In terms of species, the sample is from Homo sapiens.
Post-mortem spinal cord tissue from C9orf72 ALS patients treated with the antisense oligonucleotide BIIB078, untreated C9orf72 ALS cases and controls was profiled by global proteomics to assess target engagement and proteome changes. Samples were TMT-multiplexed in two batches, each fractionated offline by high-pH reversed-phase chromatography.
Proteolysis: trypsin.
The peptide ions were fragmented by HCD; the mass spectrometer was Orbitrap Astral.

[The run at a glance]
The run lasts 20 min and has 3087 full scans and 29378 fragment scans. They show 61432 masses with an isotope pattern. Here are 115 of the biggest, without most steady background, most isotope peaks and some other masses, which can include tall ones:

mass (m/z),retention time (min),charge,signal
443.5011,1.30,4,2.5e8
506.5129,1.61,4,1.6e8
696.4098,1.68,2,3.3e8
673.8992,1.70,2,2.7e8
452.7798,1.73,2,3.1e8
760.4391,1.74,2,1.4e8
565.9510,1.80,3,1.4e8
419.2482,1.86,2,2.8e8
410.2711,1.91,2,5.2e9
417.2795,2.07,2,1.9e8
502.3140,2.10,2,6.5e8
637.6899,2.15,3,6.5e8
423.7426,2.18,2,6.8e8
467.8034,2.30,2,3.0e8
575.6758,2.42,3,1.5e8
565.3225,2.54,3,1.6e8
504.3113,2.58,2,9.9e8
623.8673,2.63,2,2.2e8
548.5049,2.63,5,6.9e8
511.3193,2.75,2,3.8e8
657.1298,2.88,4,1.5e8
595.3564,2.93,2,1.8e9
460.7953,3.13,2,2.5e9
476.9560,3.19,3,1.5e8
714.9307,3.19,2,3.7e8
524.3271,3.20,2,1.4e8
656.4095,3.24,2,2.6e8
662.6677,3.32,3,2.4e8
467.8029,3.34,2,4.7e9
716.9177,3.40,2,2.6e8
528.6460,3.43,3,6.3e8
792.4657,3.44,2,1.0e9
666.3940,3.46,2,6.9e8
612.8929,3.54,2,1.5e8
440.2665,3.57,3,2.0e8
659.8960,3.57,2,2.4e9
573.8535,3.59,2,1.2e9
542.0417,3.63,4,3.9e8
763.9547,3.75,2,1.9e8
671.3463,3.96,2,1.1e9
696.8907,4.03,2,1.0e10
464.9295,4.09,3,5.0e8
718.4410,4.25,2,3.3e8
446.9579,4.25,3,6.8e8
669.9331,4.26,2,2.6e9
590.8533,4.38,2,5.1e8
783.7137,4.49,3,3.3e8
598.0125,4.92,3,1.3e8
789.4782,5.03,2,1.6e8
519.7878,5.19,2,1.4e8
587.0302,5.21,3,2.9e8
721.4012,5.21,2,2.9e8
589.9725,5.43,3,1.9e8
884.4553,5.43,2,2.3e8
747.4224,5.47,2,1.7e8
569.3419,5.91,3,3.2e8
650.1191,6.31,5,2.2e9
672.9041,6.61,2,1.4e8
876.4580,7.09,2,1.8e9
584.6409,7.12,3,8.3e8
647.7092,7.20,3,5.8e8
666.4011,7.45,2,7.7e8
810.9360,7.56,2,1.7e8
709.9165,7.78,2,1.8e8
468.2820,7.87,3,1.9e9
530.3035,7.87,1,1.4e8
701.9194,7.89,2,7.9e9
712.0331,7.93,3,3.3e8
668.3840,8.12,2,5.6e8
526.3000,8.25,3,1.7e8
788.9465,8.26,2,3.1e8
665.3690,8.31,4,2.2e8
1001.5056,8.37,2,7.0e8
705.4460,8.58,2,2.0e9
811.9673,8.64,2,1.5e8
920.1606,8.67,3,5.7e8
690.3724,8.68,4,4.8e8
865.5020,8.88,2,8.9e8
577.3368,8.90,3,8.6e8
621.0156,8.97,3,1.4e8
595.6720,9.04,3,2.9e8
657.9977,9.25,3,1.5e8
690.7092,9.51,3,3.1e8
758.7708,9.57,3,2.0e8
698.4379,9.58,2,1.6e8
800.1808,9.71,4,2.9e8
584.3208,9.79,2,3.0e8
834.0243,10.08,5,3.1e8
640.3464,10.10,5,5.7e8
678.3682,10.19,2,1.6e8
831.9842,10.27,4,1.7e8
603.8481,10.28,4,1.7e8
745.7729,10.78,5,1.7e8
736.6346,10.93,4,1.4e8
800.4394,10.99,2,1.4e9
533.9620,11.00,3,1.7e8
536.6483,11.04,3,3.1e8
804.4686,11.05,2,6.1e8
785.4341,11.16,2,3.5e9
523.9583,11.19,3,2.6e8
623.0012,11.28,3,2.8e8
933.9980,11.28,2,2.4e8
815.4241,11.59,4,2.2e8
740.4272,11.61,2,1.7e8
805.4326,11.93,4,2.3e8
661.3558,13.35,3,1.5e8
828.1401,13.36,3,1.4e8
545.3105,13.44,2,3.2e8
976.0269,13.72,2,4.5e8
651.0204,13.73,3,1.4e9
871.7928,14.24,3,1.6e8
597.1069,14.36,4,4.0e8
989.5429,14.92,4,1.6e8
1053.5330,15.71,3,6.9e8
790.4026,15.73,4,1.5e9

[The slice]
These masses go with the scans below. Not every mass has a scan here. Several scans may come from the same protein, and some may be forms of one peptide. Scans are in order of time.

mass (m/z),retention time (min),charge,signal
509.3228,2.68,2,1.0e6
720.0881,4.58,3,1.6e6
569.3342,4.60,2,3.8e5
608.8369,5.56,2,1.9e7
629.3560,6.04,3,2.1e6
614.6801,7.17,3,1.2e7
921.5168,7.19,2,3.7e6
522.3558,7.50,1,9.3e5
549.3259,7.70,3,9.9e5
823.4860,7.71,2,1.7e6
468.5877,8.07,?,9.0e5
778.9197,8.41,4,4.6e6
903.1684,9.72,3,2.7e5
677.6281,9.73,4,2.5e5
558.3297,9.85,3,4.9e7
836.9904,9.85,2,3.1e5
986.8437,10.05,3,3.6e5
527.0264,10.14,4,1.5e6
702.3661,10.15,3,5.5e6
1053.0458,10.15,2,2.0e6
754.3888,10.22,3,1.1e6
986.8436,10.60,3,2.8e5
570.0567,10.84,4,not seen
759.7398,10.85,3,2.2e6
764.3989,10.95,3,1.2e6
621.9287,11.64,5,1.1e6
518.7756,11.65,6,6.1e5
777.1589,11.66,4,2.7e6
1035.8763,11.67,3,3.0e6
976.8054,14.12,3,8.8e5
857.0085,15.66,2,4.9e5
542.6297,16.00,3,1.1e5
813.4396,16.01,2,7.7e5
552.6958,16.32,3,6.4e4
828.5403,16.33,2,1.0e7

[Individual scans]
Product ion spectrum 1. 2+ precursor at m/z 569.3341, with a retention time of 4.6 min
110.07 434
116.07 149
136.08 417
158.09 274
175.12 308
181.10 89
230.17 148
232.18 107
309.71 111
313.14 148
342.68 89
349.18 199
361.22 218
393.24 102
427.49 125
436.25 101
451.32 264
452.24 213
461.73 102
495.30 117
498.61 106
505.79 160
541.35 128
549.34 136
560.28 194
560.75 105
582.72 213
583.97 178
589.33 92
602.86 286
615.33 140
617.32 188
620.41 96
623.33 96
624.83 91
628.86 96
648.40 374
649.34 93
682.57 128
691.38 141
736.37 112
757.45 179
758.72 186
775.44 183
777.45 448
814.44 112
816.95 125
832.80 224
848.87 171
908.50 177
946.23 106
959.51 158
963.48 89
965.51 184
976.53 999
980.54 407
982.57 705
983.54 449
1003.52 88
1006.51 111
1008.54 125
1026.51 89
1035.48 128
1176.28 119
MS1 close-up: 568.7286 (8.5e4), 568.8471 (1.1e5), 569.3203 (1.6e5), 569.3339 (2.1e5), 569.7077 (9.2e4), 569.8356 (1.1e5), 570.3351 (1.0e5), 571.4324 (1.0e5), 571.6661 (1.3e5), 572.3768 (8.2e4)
Best hit: (tmtpro)-MIVEVSR
Match confidence: 0.90
Source protein: Disco-interacting protein 2 homolog C (DIP2C, Q9Y2E4)
Ions assigned:
777.45,b4
648.40,b3
175.12,y1
158.09,y1-NH3
361.22,y3
549.34,b2
436.25,b1
620.41,a3
589.33,y5

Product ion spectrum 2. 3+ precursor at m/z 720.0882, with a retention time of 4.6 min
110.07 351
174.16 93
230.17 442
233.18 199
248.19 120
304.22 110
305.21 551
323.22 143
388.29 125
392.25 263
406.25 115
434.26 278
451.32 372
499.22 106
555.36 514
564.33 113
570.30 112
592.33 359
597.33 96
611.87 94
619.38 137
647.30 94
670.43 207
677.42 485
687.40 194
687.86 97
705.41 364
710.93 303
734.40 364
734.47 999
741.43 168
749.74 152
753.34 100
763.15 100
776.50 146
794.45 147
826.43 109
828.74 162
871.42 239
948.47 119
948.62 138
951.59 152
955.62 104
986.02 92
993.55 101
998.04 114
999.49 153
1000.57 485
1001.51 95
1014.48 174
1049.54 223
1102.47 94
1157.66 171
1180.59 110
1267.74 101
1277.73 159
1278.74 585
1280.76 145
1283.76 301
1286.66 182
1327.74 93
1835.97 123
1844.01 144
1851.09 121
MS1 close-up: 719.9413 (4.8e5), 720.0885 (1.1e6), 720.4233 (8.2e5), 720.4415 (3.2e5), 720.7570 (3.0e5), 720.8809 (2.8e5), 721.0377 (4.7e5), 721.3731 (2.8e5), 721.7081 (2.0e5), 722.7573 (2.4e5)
Best hit: (tmtpro)-SLNDISDK(tmtpro)PEK(tmtpro)
Match confidence: 0.99
Source protein: Electrogenic sodium bicarbonate cotransporter 1 (SLC4A4, Q9Y6R1)
Ions assigned:
305.21,tag ion
555.36,y4 2+
677.42,y3
451.32,y1
734.40,b4
392.25,b1
1049.54,b7
741.43,b8 2+
619.38,b3

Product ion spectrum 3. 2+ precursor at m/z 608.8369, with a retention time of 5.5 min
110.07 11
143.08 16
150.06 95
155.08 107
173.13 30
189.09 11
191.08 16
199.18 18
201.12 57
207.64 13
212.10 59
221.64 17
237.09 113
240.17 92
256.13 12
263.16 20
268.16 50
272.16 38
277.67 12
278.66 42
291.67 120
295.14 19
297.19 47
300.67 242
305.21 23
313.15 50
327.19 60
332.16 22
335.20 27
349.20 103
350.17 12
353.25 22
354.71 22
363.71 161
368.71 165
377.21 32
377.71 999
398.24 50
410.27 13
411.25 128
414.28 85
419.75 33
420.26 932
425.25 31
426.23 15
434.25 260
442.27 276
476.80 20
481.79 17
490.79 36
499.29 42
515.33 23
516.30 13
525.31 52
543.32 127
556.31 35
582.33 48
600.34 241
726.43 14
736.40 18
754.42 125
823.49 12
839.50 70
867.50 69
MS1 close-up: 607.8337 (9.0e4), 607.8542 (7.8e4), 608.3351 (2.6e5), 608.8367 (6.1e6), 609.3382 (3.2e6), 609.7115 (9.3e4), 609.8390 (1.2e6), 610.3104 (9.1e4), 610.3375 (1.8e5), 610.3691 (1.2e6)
Best hit: (tmtpro)-HTGPGLLSM
Match confidence: 0.50
Next best: (tmtpro)-HTGPGILSM 0.50
These differ only by I and L, which have the same mass.
Source protein: E3 SUMO-protein ligase RanBP2 (RANBP2, P49792) (or a close relative)
Ions assigned under the best match:
377.71,b5 2+
442.27,b1
434.25,b6 2+
600.34,b3
368.71,b5-H2O 2+
543.32,b2
754.42,b5
237.09,y2
155.08,internal-GP
349.20,b4 2+
150.06,y1
414.28,a1
839.50,a6
867.50,b6
212.10,internal-GPG
201.12,internal-LS
525.31,b2-H2O
313.15,internal-TGPG
268.16,internal-PGL
582.33,b3-H2O
490.79,b7 2+
425.25,b6-H2O 2+
173.13,internal-LS-CO
305.21,tag ion
515.33,a2
332.16,y3-H2O
736.40,b5-H2O
481.79,b7-H2O 2+
726.43,a5
350.17,y3
256.13,internal-TGP
110.07,H immonium

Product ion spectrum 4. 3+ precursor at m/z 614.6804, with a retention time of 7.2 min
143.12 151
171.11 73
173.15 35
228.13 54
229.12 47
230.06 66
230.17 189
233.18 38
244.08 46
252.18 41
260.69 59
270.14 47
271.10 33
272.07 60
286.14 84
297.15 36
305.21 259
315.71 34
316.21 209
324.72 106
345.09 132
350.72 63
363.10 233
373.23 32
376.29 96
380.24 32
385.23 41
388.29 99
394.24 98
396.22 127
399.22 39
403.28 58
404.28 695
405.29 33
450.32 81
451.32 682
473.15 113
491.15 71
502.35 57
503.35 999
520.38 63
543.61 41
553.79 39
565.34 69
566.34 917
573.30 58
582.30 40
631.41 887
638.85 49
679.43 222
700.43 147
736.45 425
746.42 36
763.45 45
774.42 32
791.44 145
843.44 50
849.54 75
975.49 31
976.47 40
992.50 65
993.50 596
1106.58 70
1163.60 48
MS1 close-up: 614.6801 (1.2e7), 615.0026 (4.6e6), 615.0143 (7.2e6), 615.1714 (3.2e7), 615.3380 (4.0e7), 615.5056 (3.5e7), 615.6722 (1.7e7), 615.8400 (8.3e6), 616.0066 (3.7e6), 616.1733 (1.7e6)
Best hit: (tmtpro)-VVQC(cam)SDLGLDK(tmtpro)
Match confidence: 0.99
Source protein: Decorin (DCN, P07585)
Ions assigned:
503.35,b2
566.34,y2
631.41,b3
404.28,b1
451.32,y1
993.50,b6
736.45,y4
305.21,tag ion
363.10,internal-C(cam)SD
679.43,y3
143.12,internal-LG-CO
791.44,b4
345.09,internal-C(cam)SD-H2O
376.29,a1
286.14,internal-DLG
849.54,y5
171.11,internal-LG
491.15,internal-QC(cam)SD
1106.58,b7
228.13,internal-VQ
1163.60,b8
229.12,internal-DL
763.45,a4
976.47,b6-NH3
399.22,internal-DLGL
774.42,b4-NH3
975.49,b6-H2O

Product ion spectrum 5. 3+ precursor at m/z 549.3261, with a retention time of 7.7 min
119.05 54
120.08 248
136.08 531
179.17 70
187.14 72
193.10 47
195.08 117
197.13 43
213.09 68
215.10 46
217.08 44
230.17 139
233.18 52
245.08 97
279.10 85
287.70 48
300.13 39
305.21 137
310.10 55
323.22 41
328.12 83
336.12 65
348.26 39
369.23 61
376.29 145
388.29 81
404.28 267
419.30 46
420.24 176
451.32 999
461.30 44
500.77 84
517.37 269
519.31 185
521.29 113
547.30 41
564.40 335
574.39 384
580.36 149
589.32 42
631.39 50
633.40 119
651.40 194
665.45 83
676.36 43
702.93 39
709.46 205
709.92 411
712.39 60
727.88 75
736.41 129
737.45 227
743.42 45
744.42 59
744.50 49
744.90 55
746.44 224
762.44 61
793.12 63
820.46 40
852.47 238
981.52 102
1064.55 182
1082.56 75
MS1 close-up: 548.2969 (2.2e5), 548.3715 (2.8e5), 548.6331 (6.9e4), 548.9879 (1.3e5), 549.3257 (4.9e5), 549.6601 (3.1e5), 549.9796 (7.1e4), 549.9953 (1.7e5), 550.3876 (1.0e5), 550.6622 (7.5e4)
Best hit: (tmtpro)-VLGYDETIK(tmtpro)
Match confidence: 0.99
Source protein: Isoform 6 of PALM2-AKAP2 fusion protein (PALM2AKAP2, Q9Y2D5-8) (or a close relative)
Ions assigned:
451.32,y1
136.08,Y immonium
574.39,b3
564.40,y2
517.37,b2
404.28,b1
852.47,b5
737.45,b4
709.46,a4
1064.55,b7-H2O
376.29,a1
305.21,tag ion
981.52,b6
245.08,internal-DE
279.10,internal-YD
665.45,y3
1082.56,b7
336.12,internal-GYD
217.08,internal-DE-CO

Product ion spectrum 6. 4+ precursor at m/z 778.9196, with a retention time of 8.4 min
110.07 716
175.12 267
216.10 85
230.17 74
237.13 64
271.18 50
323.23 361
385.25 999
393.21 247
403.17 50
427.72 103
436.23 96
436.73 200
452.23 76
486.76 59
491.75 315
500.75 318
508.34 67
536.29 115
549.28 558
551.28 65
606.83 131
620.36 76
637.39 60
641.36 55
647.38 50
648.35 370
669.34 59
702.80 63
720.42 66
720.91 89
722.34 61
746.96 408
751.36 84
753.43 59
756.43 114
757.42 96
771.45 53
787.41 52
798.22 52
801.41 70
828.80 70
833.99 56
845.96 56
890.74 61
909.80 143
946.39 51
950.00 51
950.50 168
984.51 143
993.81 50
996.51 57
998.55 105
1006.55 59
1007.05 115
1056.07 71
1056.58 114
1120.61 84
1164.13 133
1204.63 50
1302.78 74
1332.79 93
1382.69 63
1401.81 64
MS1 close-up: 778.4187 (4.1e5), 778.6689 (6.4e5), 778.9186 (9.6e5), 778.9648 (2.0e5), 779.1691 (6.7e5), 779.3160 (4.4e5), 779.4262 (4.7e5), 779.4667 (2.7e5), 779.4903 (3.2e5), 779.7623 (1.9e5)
Best hit: none found

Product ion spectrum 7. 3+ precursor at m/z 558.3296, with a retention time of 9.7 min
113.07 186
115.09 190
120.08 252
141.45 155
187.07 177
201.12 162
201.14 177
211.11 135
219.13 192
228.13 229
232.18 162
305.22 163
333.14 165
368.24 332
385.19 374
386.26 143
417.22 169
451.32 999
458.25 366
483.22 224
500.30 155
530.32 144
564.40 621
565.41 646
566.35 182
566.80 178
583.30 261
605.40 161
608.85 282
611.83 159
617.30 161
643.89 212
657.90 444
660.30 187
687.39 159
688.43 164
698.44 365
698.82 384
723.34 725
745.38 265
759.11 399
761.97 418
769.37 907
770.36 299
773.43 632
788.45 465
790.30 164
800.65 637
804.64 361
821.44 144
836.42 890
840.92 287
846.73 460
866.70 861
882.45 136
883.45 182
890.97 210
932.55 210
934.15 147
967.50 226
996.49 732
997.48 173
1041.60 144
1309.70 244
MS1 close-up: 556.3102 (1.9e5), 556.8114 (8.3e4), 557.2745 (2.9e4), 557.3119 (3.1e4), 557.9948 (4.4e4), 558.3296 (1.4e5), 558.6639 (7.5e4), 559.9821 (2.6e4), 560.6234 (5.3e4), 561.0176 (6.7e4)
Best hit: (tmtpro)-YDADINLLK(tmtpro)
Match confidence: 0.99
Source protein: Centrosomal protein of 112 kDa (CEP112, Q8N8E3)
Ions assigned:
451.32,y1
769.37,b4
996.49,b6
564.40,y2
583.30,b2
305.22,tag ion
882.45,b5

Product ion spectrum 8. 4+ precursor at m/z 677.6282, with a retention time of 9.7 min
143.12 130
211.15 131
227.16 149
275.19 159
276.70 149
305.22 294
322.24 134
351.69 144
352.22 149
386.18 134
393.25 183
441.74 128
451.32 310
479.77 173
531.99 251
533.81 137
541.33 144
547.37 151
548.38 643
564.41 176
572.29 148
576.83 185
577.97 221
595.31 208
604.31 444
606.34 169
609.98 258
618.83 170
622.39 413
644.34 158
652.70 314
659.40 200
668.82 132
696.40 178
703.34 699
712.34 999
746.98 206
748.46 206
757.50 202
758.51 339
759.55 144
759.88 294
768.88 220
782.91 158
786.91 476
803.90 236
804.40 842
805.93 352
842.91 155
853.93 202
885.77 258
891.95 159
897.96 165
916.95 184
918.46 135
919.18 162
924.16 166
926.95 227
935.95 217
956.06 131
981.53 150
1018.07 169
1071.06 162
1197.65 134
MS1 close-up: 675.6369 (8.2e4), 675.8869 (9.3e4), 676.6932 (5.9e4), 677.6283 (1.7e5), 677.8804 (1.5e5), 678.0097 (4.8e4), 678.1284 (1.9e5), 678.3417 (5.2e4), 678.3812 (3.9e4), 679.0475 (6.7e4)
Best hit: (tmtpro)-RGTDEC(cam)AIESIAVAATPIPK(tmtpro)
Match confidence: 0.90
Source protein: Dipeptidyl peptidase 1 (CTSC, P53634)
Ions assigned:
712.34,b10 2+
804.40,b12 2+
703.34,b10-H2O 2+
548.38,y2
604.31,b8 2+
758.51,y4
451.32,y1
305.22,tag ion
759.88,b11-H2O 2+
768.88,b11 2+
595.31,b8-H2O 2+
853.93,b13 2+
668.82,b9 2+

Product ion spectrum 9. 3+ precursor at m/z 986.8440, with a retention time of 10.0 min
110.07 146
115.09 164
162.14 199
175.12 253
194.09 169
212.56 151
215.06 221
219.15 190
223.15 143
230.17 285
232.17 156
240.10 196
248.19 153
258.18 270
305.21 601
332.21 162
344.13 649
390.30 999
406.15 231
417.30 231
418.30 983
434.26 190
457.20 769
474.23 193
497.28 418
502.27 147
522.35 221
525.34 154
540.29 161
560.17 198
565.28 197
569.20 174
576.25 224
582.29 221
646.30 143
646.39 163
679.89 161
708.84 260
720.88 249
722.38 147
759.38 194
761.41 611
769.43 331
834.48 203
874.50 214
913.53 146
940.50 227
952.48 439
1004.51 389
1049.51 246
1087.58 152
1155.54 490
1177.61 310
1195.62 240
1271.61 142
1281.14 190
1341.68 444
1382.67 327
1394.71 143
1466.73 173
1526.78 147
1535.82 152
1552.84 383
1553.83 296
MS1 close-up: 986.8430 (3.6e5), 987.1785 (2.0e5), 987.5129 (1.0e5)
Best hit: (tmtpro)-IPMDIM(ox)EQQPFLSDSK(tmtpro)PSDR
Match confidence: 0.90
Source protein: Electrogenic sodium bicarbonate cotransporter 1 (SLC4A4, Q9Y6R1)
Ions assigned:
390.30,a1
418.30,b1
457.20,y4-NH3
344.13,internal-PMD
761.41,b4
305.21,tag ion
497.28,y6 2+
1552.84,y11
1177.61,y8-H2O
175.12,y1
1195.62,y8
874.50,b5
474.23,y4
646.39,b3
1535.82,y11-NH3

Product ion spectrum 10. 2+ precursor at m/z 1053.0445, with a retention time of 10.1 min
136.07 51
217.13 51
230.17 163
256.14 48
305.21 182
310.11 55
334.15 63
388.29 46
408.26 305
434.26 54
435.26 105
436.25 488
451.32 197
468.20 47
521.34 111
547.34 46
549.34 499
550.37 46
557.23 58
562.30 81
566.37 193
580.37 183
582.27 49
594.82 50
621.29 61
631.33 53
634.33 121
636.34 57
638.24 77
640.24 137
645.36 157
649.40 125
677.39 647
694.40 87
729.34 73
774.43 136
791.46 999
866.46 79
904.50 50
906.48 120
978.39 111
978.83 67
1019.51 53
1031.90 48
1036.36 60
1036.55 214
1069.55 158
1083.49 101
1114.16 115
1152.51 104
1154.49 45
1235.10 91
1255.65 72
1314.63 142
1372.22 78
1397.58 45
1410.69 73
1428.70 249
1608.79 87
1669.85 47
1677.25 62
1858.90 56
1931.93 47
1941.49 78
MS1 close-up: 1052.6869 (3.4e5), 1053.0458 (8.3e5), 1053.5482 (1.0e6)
Best hit: (tmtpro)-MLQPFDYDPNEK(tmtpro)
Match confidence: 0.99
Source protein: Vesicle-associated membrane protein-associated protein A (VAPA, Q9P0L0) (or a close relative)
Ions assigned:
791.46,y4
677.39,b3
549.34,b2
436.25,b1
408.26,a1
1428.70,y9
1036.55,b6
451.32,y1
580.37,y2
305.21,tag ion
1069.55,y6
1314.63,b8
774.43,y4-NH3
649.40,a3
906.48,y5
521.34,a2
694.40,y3
638.24,internal-PFDYD
1410.69,y9-H2O
1019.51,b6-NH3
136.07,Y immonium
904.50,b5-NH3
1669.85,y11

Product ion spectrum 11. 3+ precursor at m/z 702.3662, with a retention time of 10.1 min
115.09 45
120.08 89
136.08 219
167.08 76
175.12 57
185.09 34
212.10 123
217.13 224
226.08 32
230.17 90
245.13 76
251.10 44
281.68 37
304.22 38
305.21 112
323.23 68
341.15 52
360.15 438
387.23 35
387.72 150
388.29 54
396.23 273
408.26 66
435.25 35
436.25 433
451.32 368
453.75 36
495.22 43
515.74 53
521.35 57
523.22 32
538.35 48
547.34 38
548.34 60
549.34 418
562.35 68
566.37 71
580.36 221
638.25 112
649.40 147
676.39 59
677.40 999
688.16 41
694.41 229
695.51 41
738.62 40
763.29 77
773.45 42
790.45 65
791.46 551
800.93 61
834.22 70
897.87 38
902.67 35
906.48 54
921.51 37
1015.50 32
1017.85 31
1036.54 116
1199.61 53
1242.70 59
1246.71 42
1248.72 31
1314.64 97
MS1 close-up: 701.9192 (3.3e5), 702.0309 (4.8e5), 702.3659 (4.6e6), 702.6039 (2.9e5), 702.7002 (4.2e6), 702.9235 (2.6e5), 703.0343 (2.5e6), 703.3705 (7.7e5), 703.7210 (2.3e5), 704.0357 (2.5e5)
Same neutral mass as scan 10, in a different charge state and at about the same time. Shared peaks include that scan's b3, b6, b8, y1, y2, y3, y4 and y5.
Best hit: (tmtpro)-MLQPFDYDPNEK(tmtpro)
Match confidence: 0.99
Source protein: Vesicle-associated membrane protein-associated protein A (VAPA, Q9P0L0) (or a close relative)
Ions assigned:
677.40,b3
791.46,y4
360.15,internal-PFD
436.25,b1
549.34,b2
451.32,y1
396.23,y4 2+
694.41,y3
217.13,internal-PF-CO
580.36,y2
136.08,Y immonium
387.72,y4-NH3 2+
649.40,a3
212.10,internal-PN
1036.54,b6
638.25,internal-PFDYD
305.21,tag ion
1314.64,b8
120.08,F immonium
245.13,internal-PF
562.35,y2-H2O
408.26,a1
676.39,y3-H2O
521.35,a2
906.48,y5
1199.61,b7
341.15,internal-PNE
773.45,y4-H2O
921.51,b5
281.68,y2-H2O 2+
453.75,y5 2+
387.23,y4-H2O 2+
523.22,internal-PFDY

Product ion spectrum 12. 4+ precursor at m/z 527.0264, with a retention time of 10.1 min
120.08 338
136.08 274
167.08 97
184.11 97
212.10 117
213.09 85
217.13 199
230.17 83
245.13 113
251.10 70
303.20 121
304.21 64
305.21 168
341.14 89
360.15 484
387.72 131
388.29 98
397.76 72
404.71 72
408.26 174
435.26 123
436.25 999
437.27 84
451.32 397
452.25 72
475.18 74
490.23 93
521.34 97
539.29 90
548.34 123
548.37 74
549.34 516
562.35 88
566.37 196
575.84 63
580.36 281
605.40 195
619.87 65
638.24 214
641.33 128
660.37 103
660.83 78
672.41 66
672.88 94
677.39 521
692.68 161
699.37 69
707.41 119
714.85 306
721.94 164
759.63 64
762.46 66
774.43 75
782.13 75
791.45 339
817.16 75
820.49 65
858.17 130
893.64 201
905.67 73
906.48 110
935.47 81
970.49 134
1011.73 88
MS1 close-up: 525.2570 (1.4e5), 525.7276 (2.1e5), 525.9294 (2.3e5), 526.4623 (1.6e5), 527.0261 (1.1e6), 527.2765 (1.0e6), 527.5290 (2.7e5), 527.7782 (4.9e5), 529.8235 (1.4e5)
The same neutral mass as scan 11, in a different charge state and at about the same time. Recurring here: scan 11's b1, b2, b3, y1, y2, y4 and y5.
Best hit: (tmtpro)-MLQPFDYDPNEK(tmtpro)
Match confidence: 0.99
Source protein: Vesicle-associated membrane protein-associated protein A (VAPA, Q9P0L0) (or a close relative)
Ions assigned:
436.25,b1
677.39,b3
549.34,b2
360.15,internal-PFD
451.32,y1
791.45,y4
120.08,F immonium
714.85,y9 2+
580.36,y2
136.08,Y immonium
638.24,internal-PFDYD
217.13,internal-PF-CO
408.26,a1
305.21,tag ion
387.72,y4-NH3 2+
212.10,internal-PN
245.13,internal-PF
906.48,y5
660.37,b3-NH3
521.34,a2
184.11,internal-PN-CO
341.14,internal-PNE
562.35,y2-H2O
213.09,internal-DP
774.43,y4-NH3

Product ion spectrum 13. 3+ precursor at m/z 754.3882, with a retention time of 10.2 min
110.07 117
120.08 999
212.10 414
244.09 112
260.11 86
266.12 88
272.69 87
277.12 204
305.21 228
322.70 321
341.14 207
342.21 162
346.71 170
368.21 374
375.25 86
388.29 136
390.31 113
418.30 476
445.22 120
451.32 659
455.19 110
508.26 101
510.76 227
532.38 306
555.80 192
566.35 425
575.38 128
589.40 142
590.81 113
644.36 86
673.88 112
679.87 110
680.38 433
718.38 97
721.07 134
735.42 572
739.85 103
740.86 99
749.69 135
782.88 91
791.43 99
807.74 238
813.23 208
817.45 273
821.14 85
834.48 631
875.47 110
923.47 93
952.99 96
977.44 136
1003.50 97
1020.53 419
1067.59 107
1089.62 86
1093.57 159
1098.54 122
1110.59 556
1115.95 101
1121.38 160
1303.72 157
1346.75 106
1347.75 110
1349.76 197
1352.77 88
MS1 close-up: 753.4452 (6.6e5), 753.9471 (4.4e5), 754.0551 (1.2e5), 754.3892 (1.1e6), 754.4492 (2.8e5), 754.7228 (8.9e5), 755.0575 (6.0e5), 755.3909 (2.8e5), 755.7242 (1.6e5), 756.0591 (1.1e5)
Best hit: (tmtpro)-LR(cit)C(cam)VFEMPNENDK(tmtpro)
Match confidence: 0.90
Source protein: Vesicle-associated membrane protein-associated protein A (VAPA, Q9P0L0)
Ions assigned:
120.08,F immonium
451.32,y1
834.48,b4
735.42,b3
1110.59,b6
418.30,b1
680.38,y3
566.35,y2
1020.53,y6
212.10,internal-PN
368.21,b3 2+
817.45,b4-NH3
305.21,tag ion
510.76,y6 2+
341.14,internal-PNE
277.12,internal-FE
555.80,b6 2+
1093.57,b6-NH3
575.38,b2
390.31,a1
244.09,internal-NE
791.43,y4-H2O
1003.50,y6-NH3
718.38,b3-NH3
923.47,y5
782.88,b10-NH3 2+
260.11,internal-C(cam)V

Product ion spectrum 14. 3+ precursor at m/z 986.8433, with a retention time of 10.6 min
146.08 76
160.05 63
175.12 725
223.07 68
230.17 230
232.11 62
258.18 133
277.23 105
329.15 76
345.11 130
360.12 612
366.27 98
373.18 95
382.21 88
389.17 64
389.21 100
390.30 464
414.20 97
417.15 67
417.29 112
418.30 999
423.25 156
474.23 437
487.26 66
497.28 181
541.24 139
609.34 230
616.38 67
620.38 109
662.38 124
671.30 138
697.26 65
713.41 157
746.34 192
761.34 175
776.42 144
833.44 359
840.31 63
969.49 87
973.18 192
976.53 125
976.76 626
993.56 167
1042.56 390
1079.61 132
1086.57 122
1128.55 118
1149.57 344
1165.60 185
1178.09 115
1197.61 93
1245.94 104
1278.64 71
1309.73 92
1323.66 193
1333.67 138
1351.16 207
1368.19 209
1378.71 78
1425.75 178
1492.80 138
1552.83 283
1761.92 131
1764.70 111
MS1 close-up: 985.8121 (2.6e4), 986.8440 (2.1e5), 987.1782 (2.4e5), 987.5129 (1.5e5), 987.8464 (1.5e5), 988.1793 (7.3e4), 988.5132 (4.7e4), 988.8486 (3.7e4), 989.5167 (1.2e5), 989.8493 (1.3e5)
Same precursor as scan 9. A modification may sit on another residue here, which would move the fragments between the two sites. The peaks in common include that scan's b1, y1, y4, y6 2+ and y11.
Best hit: (tmtpro)-IPM(ox)DIMEQQPFLSDSK(tmtpro)PSDR
Match confidence: 0.90
Source protein: Electrogenic sodium bicarbonate cotransporter 1 (SLC4A4, Q9Y6R1)
Ions assigned:
418.30,b1
175.12,y1
360.12,internal-PM(ox)D
390.30,a1
474.23,y4
1552.83,y11
497.28,y6 2+
993.56,y6
713.41,b4-CH4SO
976.53,y6-NH3
662.38,b3
373.18,internal-QPF
969.49,y14 2+
1278.64,b8

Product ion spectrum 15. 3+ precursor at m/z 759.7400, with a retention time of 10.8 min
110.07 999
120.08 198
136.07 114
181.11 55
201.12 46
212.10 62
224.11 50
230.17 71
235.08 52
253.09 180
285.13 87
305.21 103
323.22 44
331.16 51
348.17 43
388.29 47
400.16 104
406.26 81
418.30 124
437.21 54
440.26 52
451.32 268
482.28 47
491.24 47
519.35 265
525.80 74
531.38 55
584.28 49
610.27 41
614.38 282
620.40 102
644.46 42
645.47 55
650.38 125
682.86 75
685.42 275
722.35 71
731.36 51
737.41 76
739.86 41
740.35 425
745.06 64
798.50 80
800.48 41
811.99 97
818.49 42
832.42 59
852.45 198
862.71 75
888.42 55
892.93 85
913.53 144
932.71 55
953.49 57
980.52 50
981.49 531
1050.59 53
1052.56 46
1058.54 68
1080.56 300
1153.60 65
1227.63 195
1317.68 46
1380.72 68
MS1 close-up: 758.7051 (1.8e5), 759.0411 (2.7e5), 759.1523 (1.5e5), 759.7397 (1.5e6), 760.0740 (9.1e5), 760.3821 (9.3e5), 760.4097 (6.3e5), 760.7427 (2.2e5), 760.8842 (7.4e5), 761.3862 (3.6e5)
Best hit: (tmtpro)-TLMSDEVFHDIAYK(tmtpro)
Match confidence: 0.99
Source protein: Electrogenic sodium bicarbonate cotransporter 1 (SLC4A4, Q9Y6R1)
Ions assigned:
110.07,H immonium
981.49,b6
740.35,b10 2+
1080.56,b7
614.38,y2
685.42,y3
451.32,y1
519.35,b2
120.08,F immonium
852.45,b5
1227.63,b8
253.09,internal-HD
913.53,y5
650.38,b3
136.07,Y immonium
400.16,internal-FHD
305.21,tag ion
285.13,internal-FH
406.26,b1
798.50,y4
737.41,b4
525.80,y6 2+
832.42,b12 2+
953.49,a6
437.21,internal-HDIA
1050.59,y6
731.36,b10-H2O 2+
1052.56,a7

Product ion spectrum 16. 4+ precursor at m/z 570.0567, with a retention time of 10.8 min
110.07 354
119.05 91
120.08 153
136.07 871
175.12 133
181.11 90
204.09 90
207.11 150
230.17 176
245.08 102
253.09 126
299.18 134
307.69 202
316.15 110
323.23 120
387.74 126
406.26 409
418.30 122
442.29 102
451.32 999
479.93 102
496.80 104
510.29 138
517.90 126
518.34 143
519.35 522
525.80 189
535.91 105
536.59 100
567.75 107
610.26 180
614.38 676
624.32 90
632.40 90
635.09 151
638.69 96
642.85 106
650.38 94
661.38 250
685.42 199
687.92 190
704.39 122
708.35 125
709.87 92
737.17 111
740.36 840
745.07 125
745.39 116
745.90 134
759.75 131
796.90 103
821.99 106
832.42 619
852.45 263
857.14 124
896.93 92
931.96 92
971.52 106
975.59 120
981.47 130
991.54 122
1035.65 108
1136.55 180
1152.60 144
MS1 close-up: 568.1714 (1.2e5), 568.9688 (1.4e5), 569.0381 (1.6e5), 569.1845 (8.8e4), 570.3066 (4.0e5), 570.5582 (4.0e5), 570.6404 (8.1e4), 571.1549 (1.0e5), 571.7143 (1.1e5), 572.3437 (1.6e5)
Same neutral mass as scan 15, at another charge and at about the same time. Recurring here: that scan's b5, b6, b10 2+, b12 2+, y1, y2, y3 and y6 2+.
Best hit: (tmtpro)-TLMSDEVFHDIAYK(tmtpro)
Match confidence: 0.99
Source protein: Electrogenic sodium bicarbonate cotransporter 1 (SLC4A4, Q9Y6R1)
Ions assigned:
451.32,y1
136.07,Y immonium
740.36,b10 2+
614.38,y2
832.42,b12 2+
519.35,b2
406.26,b1
110.07,H immonium
852.45,b5
307.69,y2 2+
685.42,y3
525.80,y6 2+
120.08,F immonium
299.18,y2-NH3 2+
981.47,b6
253.09,internal-HD
704.39,y9-H2O 2+
796.90,b11 2+
245.08,internal-DE
650.38,b3

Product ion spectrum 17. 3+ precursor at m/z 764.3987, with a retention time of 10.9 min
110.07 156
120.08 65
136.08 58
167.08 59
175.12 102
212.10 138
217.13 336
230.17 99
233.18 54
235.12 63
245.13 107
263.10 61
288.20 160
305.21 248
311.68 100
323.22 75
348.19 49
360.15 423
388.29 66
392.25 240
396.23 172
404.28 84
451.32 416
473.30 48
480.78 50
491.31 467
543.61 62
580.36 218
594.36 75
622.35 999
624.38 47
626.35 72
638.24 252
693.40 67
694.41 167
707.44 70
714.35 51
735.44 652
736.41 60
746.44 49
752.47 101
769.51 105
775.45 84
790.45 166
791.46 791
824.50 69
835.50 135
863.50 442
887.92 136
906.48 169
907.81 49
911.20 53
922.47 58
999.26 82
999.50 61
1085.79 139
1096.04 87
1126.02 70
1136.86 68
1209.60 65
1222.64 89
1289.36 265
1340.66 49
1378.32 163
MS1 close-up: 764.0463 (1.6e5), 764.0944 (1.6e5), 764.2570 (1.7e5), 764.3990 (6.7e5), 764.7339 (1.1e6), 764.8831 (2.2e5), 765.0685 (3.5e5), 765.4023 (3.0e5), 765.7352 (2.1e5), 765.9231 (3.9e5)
Relative to scan 11, the neutral mass is about 186.10 Da heavier. The peaks in common include scan 11's y1, y2, y3, y4, y4 2+ and y5. Shifted by that mass: that scan's b1 to 622.35 (b3 here), b2 to 735.44 (b4 here), b3 to 863.50 (b5 here), b6 to 1222.64 (b8 here).
Best hit: (tmtpro)-SVMLQPFDYDPNEK(tmtpro)
Match confidence: 0.99
Source protein: Vesicle-associated membrane protein-associated protein A (VAPA, Q9P0L0) (or a close relative)
Ions assigned:
622.35,b3
791.46,y4
735.44,b4
491.31,b2
863.50,b5
360.15,internal-PFD
451.32,y1
217.13,internal-PF-CO
638.24,internal-PFDYD
305.21,tag ion
392.25,b1
580.36,y2
396.23,y4 2+
906.48,y5
694.41,y3
212.10,internal-PN
835.50,a5
245.13,internal-PF
1222.64,b8
594.36,a3
707.44,a4
120.08,F immonium
263.10,internal-FD
136.08,Y immonium
473.30,b2-H2O

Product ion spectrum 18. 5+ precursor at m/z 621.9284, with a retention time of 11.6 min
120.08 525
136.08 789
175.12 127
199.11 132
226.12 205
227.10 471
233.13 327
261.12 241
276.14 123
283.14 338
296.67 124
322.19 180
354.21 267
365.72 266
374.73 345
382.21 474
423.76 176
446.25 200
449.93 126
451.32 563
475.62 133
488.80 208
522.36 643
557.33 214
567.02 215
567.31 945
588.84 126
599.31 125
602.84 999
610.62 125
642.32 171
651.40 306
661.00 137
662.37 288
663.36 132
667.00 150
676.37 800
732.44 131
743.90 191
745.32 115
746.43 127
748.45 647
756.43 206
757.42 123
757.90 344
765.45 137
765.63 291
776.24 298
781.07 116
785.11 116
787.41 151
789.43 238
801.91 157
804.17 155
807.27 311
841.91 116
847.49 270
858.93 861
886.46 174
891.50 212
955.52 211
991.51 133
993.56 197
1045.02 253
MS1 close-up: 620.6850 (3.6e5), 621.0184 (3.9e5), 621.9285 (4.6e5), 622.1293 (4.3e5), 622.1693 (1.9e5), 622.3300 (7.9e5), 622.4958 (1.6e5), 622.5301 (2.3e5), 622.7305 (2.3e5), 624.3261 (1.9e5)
Best hit: (tmtpro)-RGPFELEAFYSDPQGVPYPEAK(tmtpro)
Match confidence: 0.90
Source protein: Heat shock protein 105 kDa (HSPH1, Q92598)
Ions assigned:
602.84,b8 2+
567.31,b7 2+
858.93,b12 2+
676.37,b9 2+
136.08,Y immonium
748.45,y4
522.36,y2
451.32,y1
120.08,F immonium
382.21,internal-PQGV
227.10,internal-PE
374.73,y4 2+
757.90,b10 2+
283.14,internal-PQG
233.13,internal-PY-CO
651.40,y3
365.72,y4-H2O 2+
261.12,internal-PY
891.50,b5
226.12,internal-PQ
446.25,b5 2+
743.90,y11-H2O 2+
642.32,internal-PQGVPY
787.41,y12-H2O 2+
199.11,internal-PE-CO

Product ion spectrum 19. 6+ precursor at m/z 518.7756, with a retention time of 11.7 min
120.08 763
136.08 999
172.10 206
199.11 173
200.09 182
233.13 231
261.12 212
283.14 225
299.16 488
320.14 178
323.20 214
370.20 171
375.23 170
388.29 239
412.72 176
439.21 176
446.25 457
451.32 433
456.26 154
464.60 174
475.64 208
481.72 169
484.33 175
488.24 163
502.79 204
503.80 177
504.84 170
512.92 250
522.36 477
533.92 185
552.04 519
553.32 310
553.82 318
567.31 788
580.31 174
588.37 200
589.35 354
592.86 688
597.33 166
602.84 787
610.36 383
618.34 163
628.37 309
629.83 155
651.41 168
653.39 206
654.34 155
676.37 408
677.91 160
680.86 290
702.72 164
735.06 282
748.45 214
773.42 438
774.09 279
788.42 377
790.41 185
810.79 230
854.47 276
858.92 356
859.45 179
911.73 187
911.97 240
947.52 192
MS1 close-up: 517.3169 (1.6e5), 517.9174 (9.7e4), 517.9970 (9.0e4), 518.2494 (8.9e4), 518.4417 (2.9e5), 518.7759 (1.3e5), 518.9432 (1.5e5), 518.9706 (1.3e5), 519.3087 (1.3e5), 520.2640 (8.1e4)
Best hit: (tmtpro)-RGPFELEAFYSDPQGVPYPEAK(tmtpro) selected as M+2
Match confidence: 0.99
Source protein: Heat shock protein 105 kDa (HSPH1, Q92598)
Ions assigned:
136.08,Y immonium
567.31,b7 2+
602.84,b8 2+
120.08,F immonium
522.36,y2
446.25,b5 2+
451.32,y1
676.37,b9 2+
858.92,b12 2+
283.14,internal-PQG
748.45,y4
502.79,b6 2+
651.41,y3
456.26,y5 2+

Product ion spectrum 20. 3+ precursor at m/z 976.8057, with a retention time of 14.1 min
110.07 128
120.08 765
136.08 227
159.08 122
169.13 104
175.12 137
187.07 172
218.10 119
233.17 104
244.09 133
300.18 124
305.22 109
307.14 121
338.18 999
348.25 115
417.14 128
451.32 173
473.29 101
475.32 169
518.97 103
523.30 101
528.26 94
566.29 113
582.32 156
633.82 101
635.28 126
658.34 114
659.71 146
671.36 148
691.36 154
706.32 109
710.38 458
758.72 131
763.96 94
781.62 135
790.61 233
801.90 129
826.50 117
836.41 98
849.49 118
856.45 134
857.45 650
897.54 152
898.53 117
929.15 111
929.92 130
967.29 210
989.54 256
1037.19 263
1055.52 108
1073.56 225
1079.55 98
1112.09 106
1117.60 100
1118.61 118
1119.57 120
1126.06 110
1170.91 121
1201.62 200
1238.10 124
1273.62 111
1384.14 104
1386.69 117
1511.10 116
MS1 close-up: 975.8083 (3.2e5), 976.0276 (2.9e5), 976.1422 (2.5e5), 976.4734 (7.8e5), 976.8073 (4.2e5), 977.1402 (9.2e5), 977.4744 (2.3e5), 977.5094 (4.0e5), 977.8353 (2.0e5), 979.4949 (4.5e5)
Best hit: (tmtpro)-NYQFFIGENMNPDGM(ox)VALLDYR selected as M+1
Match confidence: 0.50
Next best: (tmtpro)-NYQFFIGENM(ox)NPDGMVALLDYR selected as M+1 0.30; (tmtpro)-NYQFFIGENMNP(ox)DGMVALLDYR selected as M+1 0.05
The fragments leave the site open.
Source protein: Translationally-controlled tumor protein (TPT1, P13693)
Ions assigned under the best match:
338.18,y2
120.08,F immonium
857.45,b4
710.38,b3
989.54,y9-CH4SO
136.08,Y immonium
1201.62,y11-CH4SO
582.32,b2
175.12,y1
417.14,internal-PDGM(ox)
849.49,y7
1118.61,b6 isotope
566.29,y4
1117.60,b6

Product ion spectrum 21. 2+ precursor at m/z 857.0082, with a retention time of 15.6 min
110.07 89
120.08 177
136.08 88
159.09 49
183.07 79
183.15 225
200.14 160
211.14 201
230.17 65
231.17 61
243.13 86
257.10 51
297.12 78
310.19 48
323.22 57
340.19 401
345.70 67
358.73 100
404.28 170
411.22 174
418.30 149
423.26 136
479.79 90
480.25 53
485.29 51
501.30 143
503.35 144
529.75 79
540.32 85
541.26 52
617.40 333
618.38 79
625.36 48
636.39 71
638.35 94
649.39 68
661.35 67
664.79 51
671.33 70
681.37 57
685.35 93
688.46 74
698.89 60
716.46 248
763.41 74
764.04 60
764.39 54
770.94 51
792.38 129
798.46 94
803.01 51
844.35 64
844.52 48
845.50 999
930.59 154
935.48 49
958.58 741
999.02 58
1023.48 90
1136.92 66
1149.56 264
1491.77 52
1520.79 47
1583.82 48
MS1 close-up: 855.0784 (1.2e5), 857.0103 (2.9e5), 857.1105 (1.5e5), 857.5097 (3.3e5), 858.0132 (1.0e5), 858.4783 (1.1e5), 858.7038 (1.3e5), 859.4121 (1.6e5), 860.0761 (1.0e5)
Best hit: (tmtpro)-VVNVELPIEANLV
Match confidence: 0.99
Source protein: Heat shock protein 105 kDa (HSPH1, Q92598)
Ions assigned:
845.50,b5
958.58,b6
340.19,internal-ELP
617.40,b3
716.46,b4
411.22,internal-PIEA
404.28,b1
930.59,a6
503.35,b2
688.46,a4
231.17,y2

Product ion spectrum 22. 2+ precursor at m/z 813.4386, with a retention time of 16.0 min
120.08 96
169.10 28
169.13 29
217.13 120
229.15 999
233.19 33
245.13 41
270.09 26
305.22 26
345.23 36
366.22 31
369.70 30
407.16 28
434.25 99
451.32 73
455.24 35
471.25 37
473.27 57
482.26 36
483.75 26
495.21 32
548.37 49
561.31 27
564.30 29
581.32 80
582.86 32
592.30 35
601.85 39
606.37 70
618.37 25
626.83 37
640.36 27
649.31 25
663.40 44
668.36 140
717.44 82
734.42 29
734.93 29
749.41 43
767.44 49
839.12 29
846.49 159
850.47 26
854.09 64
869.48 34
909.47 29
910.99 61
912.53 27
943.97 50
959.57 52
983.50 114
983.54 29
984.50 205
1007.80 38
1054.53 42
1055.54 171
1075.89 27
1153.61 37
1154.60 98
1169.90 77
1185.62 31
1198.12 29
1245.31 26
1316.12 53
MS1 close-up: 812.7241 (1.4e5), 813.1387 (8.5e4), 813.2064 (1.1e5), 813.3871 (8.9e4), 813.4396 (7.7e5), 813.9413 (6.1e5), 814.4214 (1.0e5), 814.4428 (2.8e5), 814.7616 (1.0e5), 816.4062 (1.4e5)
Best hit: (tmtpro)-EFSVTDAVPFPI
Match confidence: 0.99
Source protein: Heat shock protein 105 kDa (HSPH1, Q92598)
Ions assigned:
229.15,y2
668.36,b3
217.13,internal-PF-CO
983.50,b6
434.25,b1
120.08,F immonium
581.32,b2
473.27,y4
767.44,b4
749.41,b4-H2O
1054.53,b7
245.13,internal-PF
1153.61,b8
640.36,a3
850.47,b5-H2O
305.22,tag ion

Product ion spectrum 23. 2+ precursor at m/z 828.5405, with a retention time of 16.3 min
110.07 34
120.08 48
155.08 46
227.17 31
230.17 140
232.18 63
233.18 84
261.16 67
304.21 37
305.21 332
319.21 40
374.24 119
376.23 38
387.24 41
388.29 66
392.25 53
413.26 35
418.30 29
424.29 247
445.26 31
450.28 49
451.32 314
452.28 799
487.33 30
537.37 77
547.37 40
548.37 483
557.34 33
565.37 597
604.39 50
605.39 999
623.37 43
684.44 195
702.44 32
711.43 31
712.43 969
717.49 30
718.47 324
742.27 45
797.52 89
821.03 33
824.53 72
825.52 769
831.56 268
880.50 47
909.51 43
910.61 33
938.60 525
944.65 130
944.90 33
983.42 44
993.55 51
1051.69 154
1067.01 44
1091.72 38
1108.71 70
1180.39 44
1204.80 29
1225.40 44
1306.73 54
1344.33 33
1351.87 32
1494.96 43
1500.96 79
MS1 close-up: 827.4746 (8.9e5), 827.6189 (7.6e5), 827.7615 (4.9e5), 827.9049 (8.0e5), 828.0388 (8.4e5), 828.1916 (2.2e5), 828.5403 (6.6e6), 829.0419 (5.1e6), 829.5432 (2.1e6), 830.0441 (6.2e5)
Best hit: (tmtpro)-FLFILLGPK(tmtpro)
Match confidence: 0.99
Source protein: Electrogenic sodium bicarbonate cotransporter 1 (SLC4A4, Q9Y6R1)
Ions assigned:
605.39,y3
712.43,b3
452.28,b1
825.52,b4
565.37,b2
938.60,b5
548.37,y2
305.21,tag ion
718.47,y4
451.32,y1
831.56,y5
424.29,a1
684.44,a3
1051.69,b6
944.65,y6
374.24,internal-LFI
797.52,a4
537.37,a2
1108.71,b7
261.16,internal-LF
120.08,F immonium
155.08,internal-GP
1091.72,y7
910.61,a5
227.17,internal-IL
487.33,internal-LFIL
1204.80,y8

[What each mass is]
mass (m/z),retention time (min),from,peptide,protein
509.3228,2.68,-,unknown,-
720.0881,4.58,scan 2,(tmtpro)-SLNDISDK(tmtpro)PEK(tmtpro),SLC4A4
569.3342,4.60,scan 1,(tmtpro)-MIVEVSR,DIP2C
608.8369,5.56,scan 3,(tmtpro)-HTGPGLLSM (I or L uncertain),RANBP2 (or a close relative)
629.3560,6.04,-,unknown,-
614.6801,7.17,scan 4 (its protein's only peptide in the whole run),(tmtpro)-VVQC(cam)SDLGLDK(tmtpro),DCN (rests on one peptide)
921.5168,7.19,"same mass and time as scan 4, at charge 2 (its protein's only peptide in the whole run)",(tmtpro)-VVQC(cam)SDLGLDK(tmtpro),DCN (rests on one peptide)
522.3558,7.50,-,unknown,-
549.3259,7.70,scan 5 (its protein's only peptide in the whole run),(tmtpro)-VLGYDETIK(tmtpro),PALM2AKAP2 (or a close relative) (rests on one peptide)
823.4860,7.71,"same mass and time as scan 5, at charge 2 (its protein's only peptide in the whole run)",(tmtpro)-VLGYDETIK(tmtpro),PALM2AKAP2 (or a close relative) (rests on one peptide)
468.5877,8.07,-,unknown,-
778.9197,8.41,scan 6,unknown,-
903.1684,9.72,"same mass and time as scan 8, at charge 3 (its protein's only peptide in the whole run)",(tmtpro)-RGTDEC(cam)AIESIAVAATPIPK(tmtpro),CTSC (rests on one peptide)
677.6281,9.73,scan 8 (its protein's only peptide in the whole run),(tmtpro)-RGTDEC(cam)AIESIAVAATPIPK(tmtpro),CTSC (rests on one peptide)
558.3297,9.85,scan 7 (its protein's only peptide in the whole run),(tmtpro)-YDADINLLK(tmtpro),CEP112 (rests on one peptide)
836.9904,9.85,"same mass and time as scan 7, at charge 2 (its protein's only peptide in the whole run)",(tmtpro)-YDADINLLK(tmtpro),CEP112 (rests on one peptide)
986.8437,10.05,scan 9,(tmtpro)-IPMDIM(ox)EQQPFLSDSK(tmtpro)PSDR,SLC4A4
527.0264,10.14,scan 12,(tmtpro)-MLQPFDYDPNEK(tmtpro),VAPA (or a close relative)
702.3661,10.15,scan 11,(tmtpro)-MLQPFDYDPNEK(tmtpro),VAPA (or a close relative)
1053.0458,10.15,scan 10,(tmtpro)-MLQPFDYDPNEK(tmtpro),VAPA (or a close relative)
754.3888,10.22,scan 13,(tmtpro)-LR(cit)C(cam)VFEMPNENDK(tmtpro),VAPA
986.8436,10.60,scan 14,(tmtpro)-IPM(ox)DIMEQQPFLSDSK(tmtpro)PSDR,SLC4A4
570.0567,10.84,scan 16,(tmtpro)-TLMSDEVFHDIAYK(tmtpro),SLC4A4
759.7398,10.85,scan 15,(tmtpro)-TLMSDEVFHDIAYK(tmtpro),SLC4A4
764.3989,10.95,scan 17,(tmtpro)-SVMLQPFDYDPNEK(tmtpro),VAPA (or a close relative)
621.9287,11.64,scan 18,(tmtpro)-RGPFELEAFYSDPQGVPYPEAK(tmtpro),HSPH1
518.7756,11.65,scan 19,(tmtpro)-RGPFELEAFYSDPQGVPYPEAK(tmtpro) selected as M+2,HSPH1
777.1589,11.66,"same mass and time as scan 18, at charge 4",(tmtpro)-RGPFELEAFYSDPQGVPYPEAK(tmtpro),HSPH1
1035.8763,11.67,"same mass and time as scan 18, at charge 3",(tmtpro)-RGPFELEAFYSDPQGVPYPEAK(tmtpro),HSPH1
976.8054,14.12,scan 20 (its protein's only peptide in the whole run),(tmtpro)-NYQFFIGENMNPDGM(ox)VALLDYR selected as M+1 (site uncertain),TPT1 (rests on one peptide)
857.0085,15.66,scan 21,(tmtpro)-VVNVELPIEANLV,HSPH1
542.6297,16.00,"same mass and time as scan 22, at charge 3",(tmtpro)-EFSVTDAVPFPI,HSPH1
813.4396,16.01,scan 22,(tmtpro)-EFSVTDAVPFPI,HSPH1
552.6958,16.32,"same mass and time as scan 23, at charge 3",(tmtpro)-FLFILLGPK(tmtpro),SLC4A4
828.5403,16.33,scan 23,(tmtpro)-FLFILLGPK(tmtpro),SLC4A4

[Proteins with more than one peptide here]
- Scans 2, 9, 14, 15, 16 and 23: 4 peptides of Electrogenic sodium bicarbonate cotransporter 1 (SLC4A4, Q9Y6R1). These scans cover residues 257-267, 323-331, 346-359 and 1047-1066 of its 1079 residues.
- Scans 10, 11, 12, 13 and 17: 3 peptides of Vesicle-associated membrane protein-associated protein A (VAPA, Q9P0L0). These scans cover residues 77-90 and 126-138 of its 249 residues. 2 of the peptides could also come from a close relative.
- Scans 18, 19, 21 and 22: 3 peptides of Heat shock protein 105 kDa (HSPH1, Q92598). These scans cover residues 391-402, 437-458 and 591-603 of its 858 residues.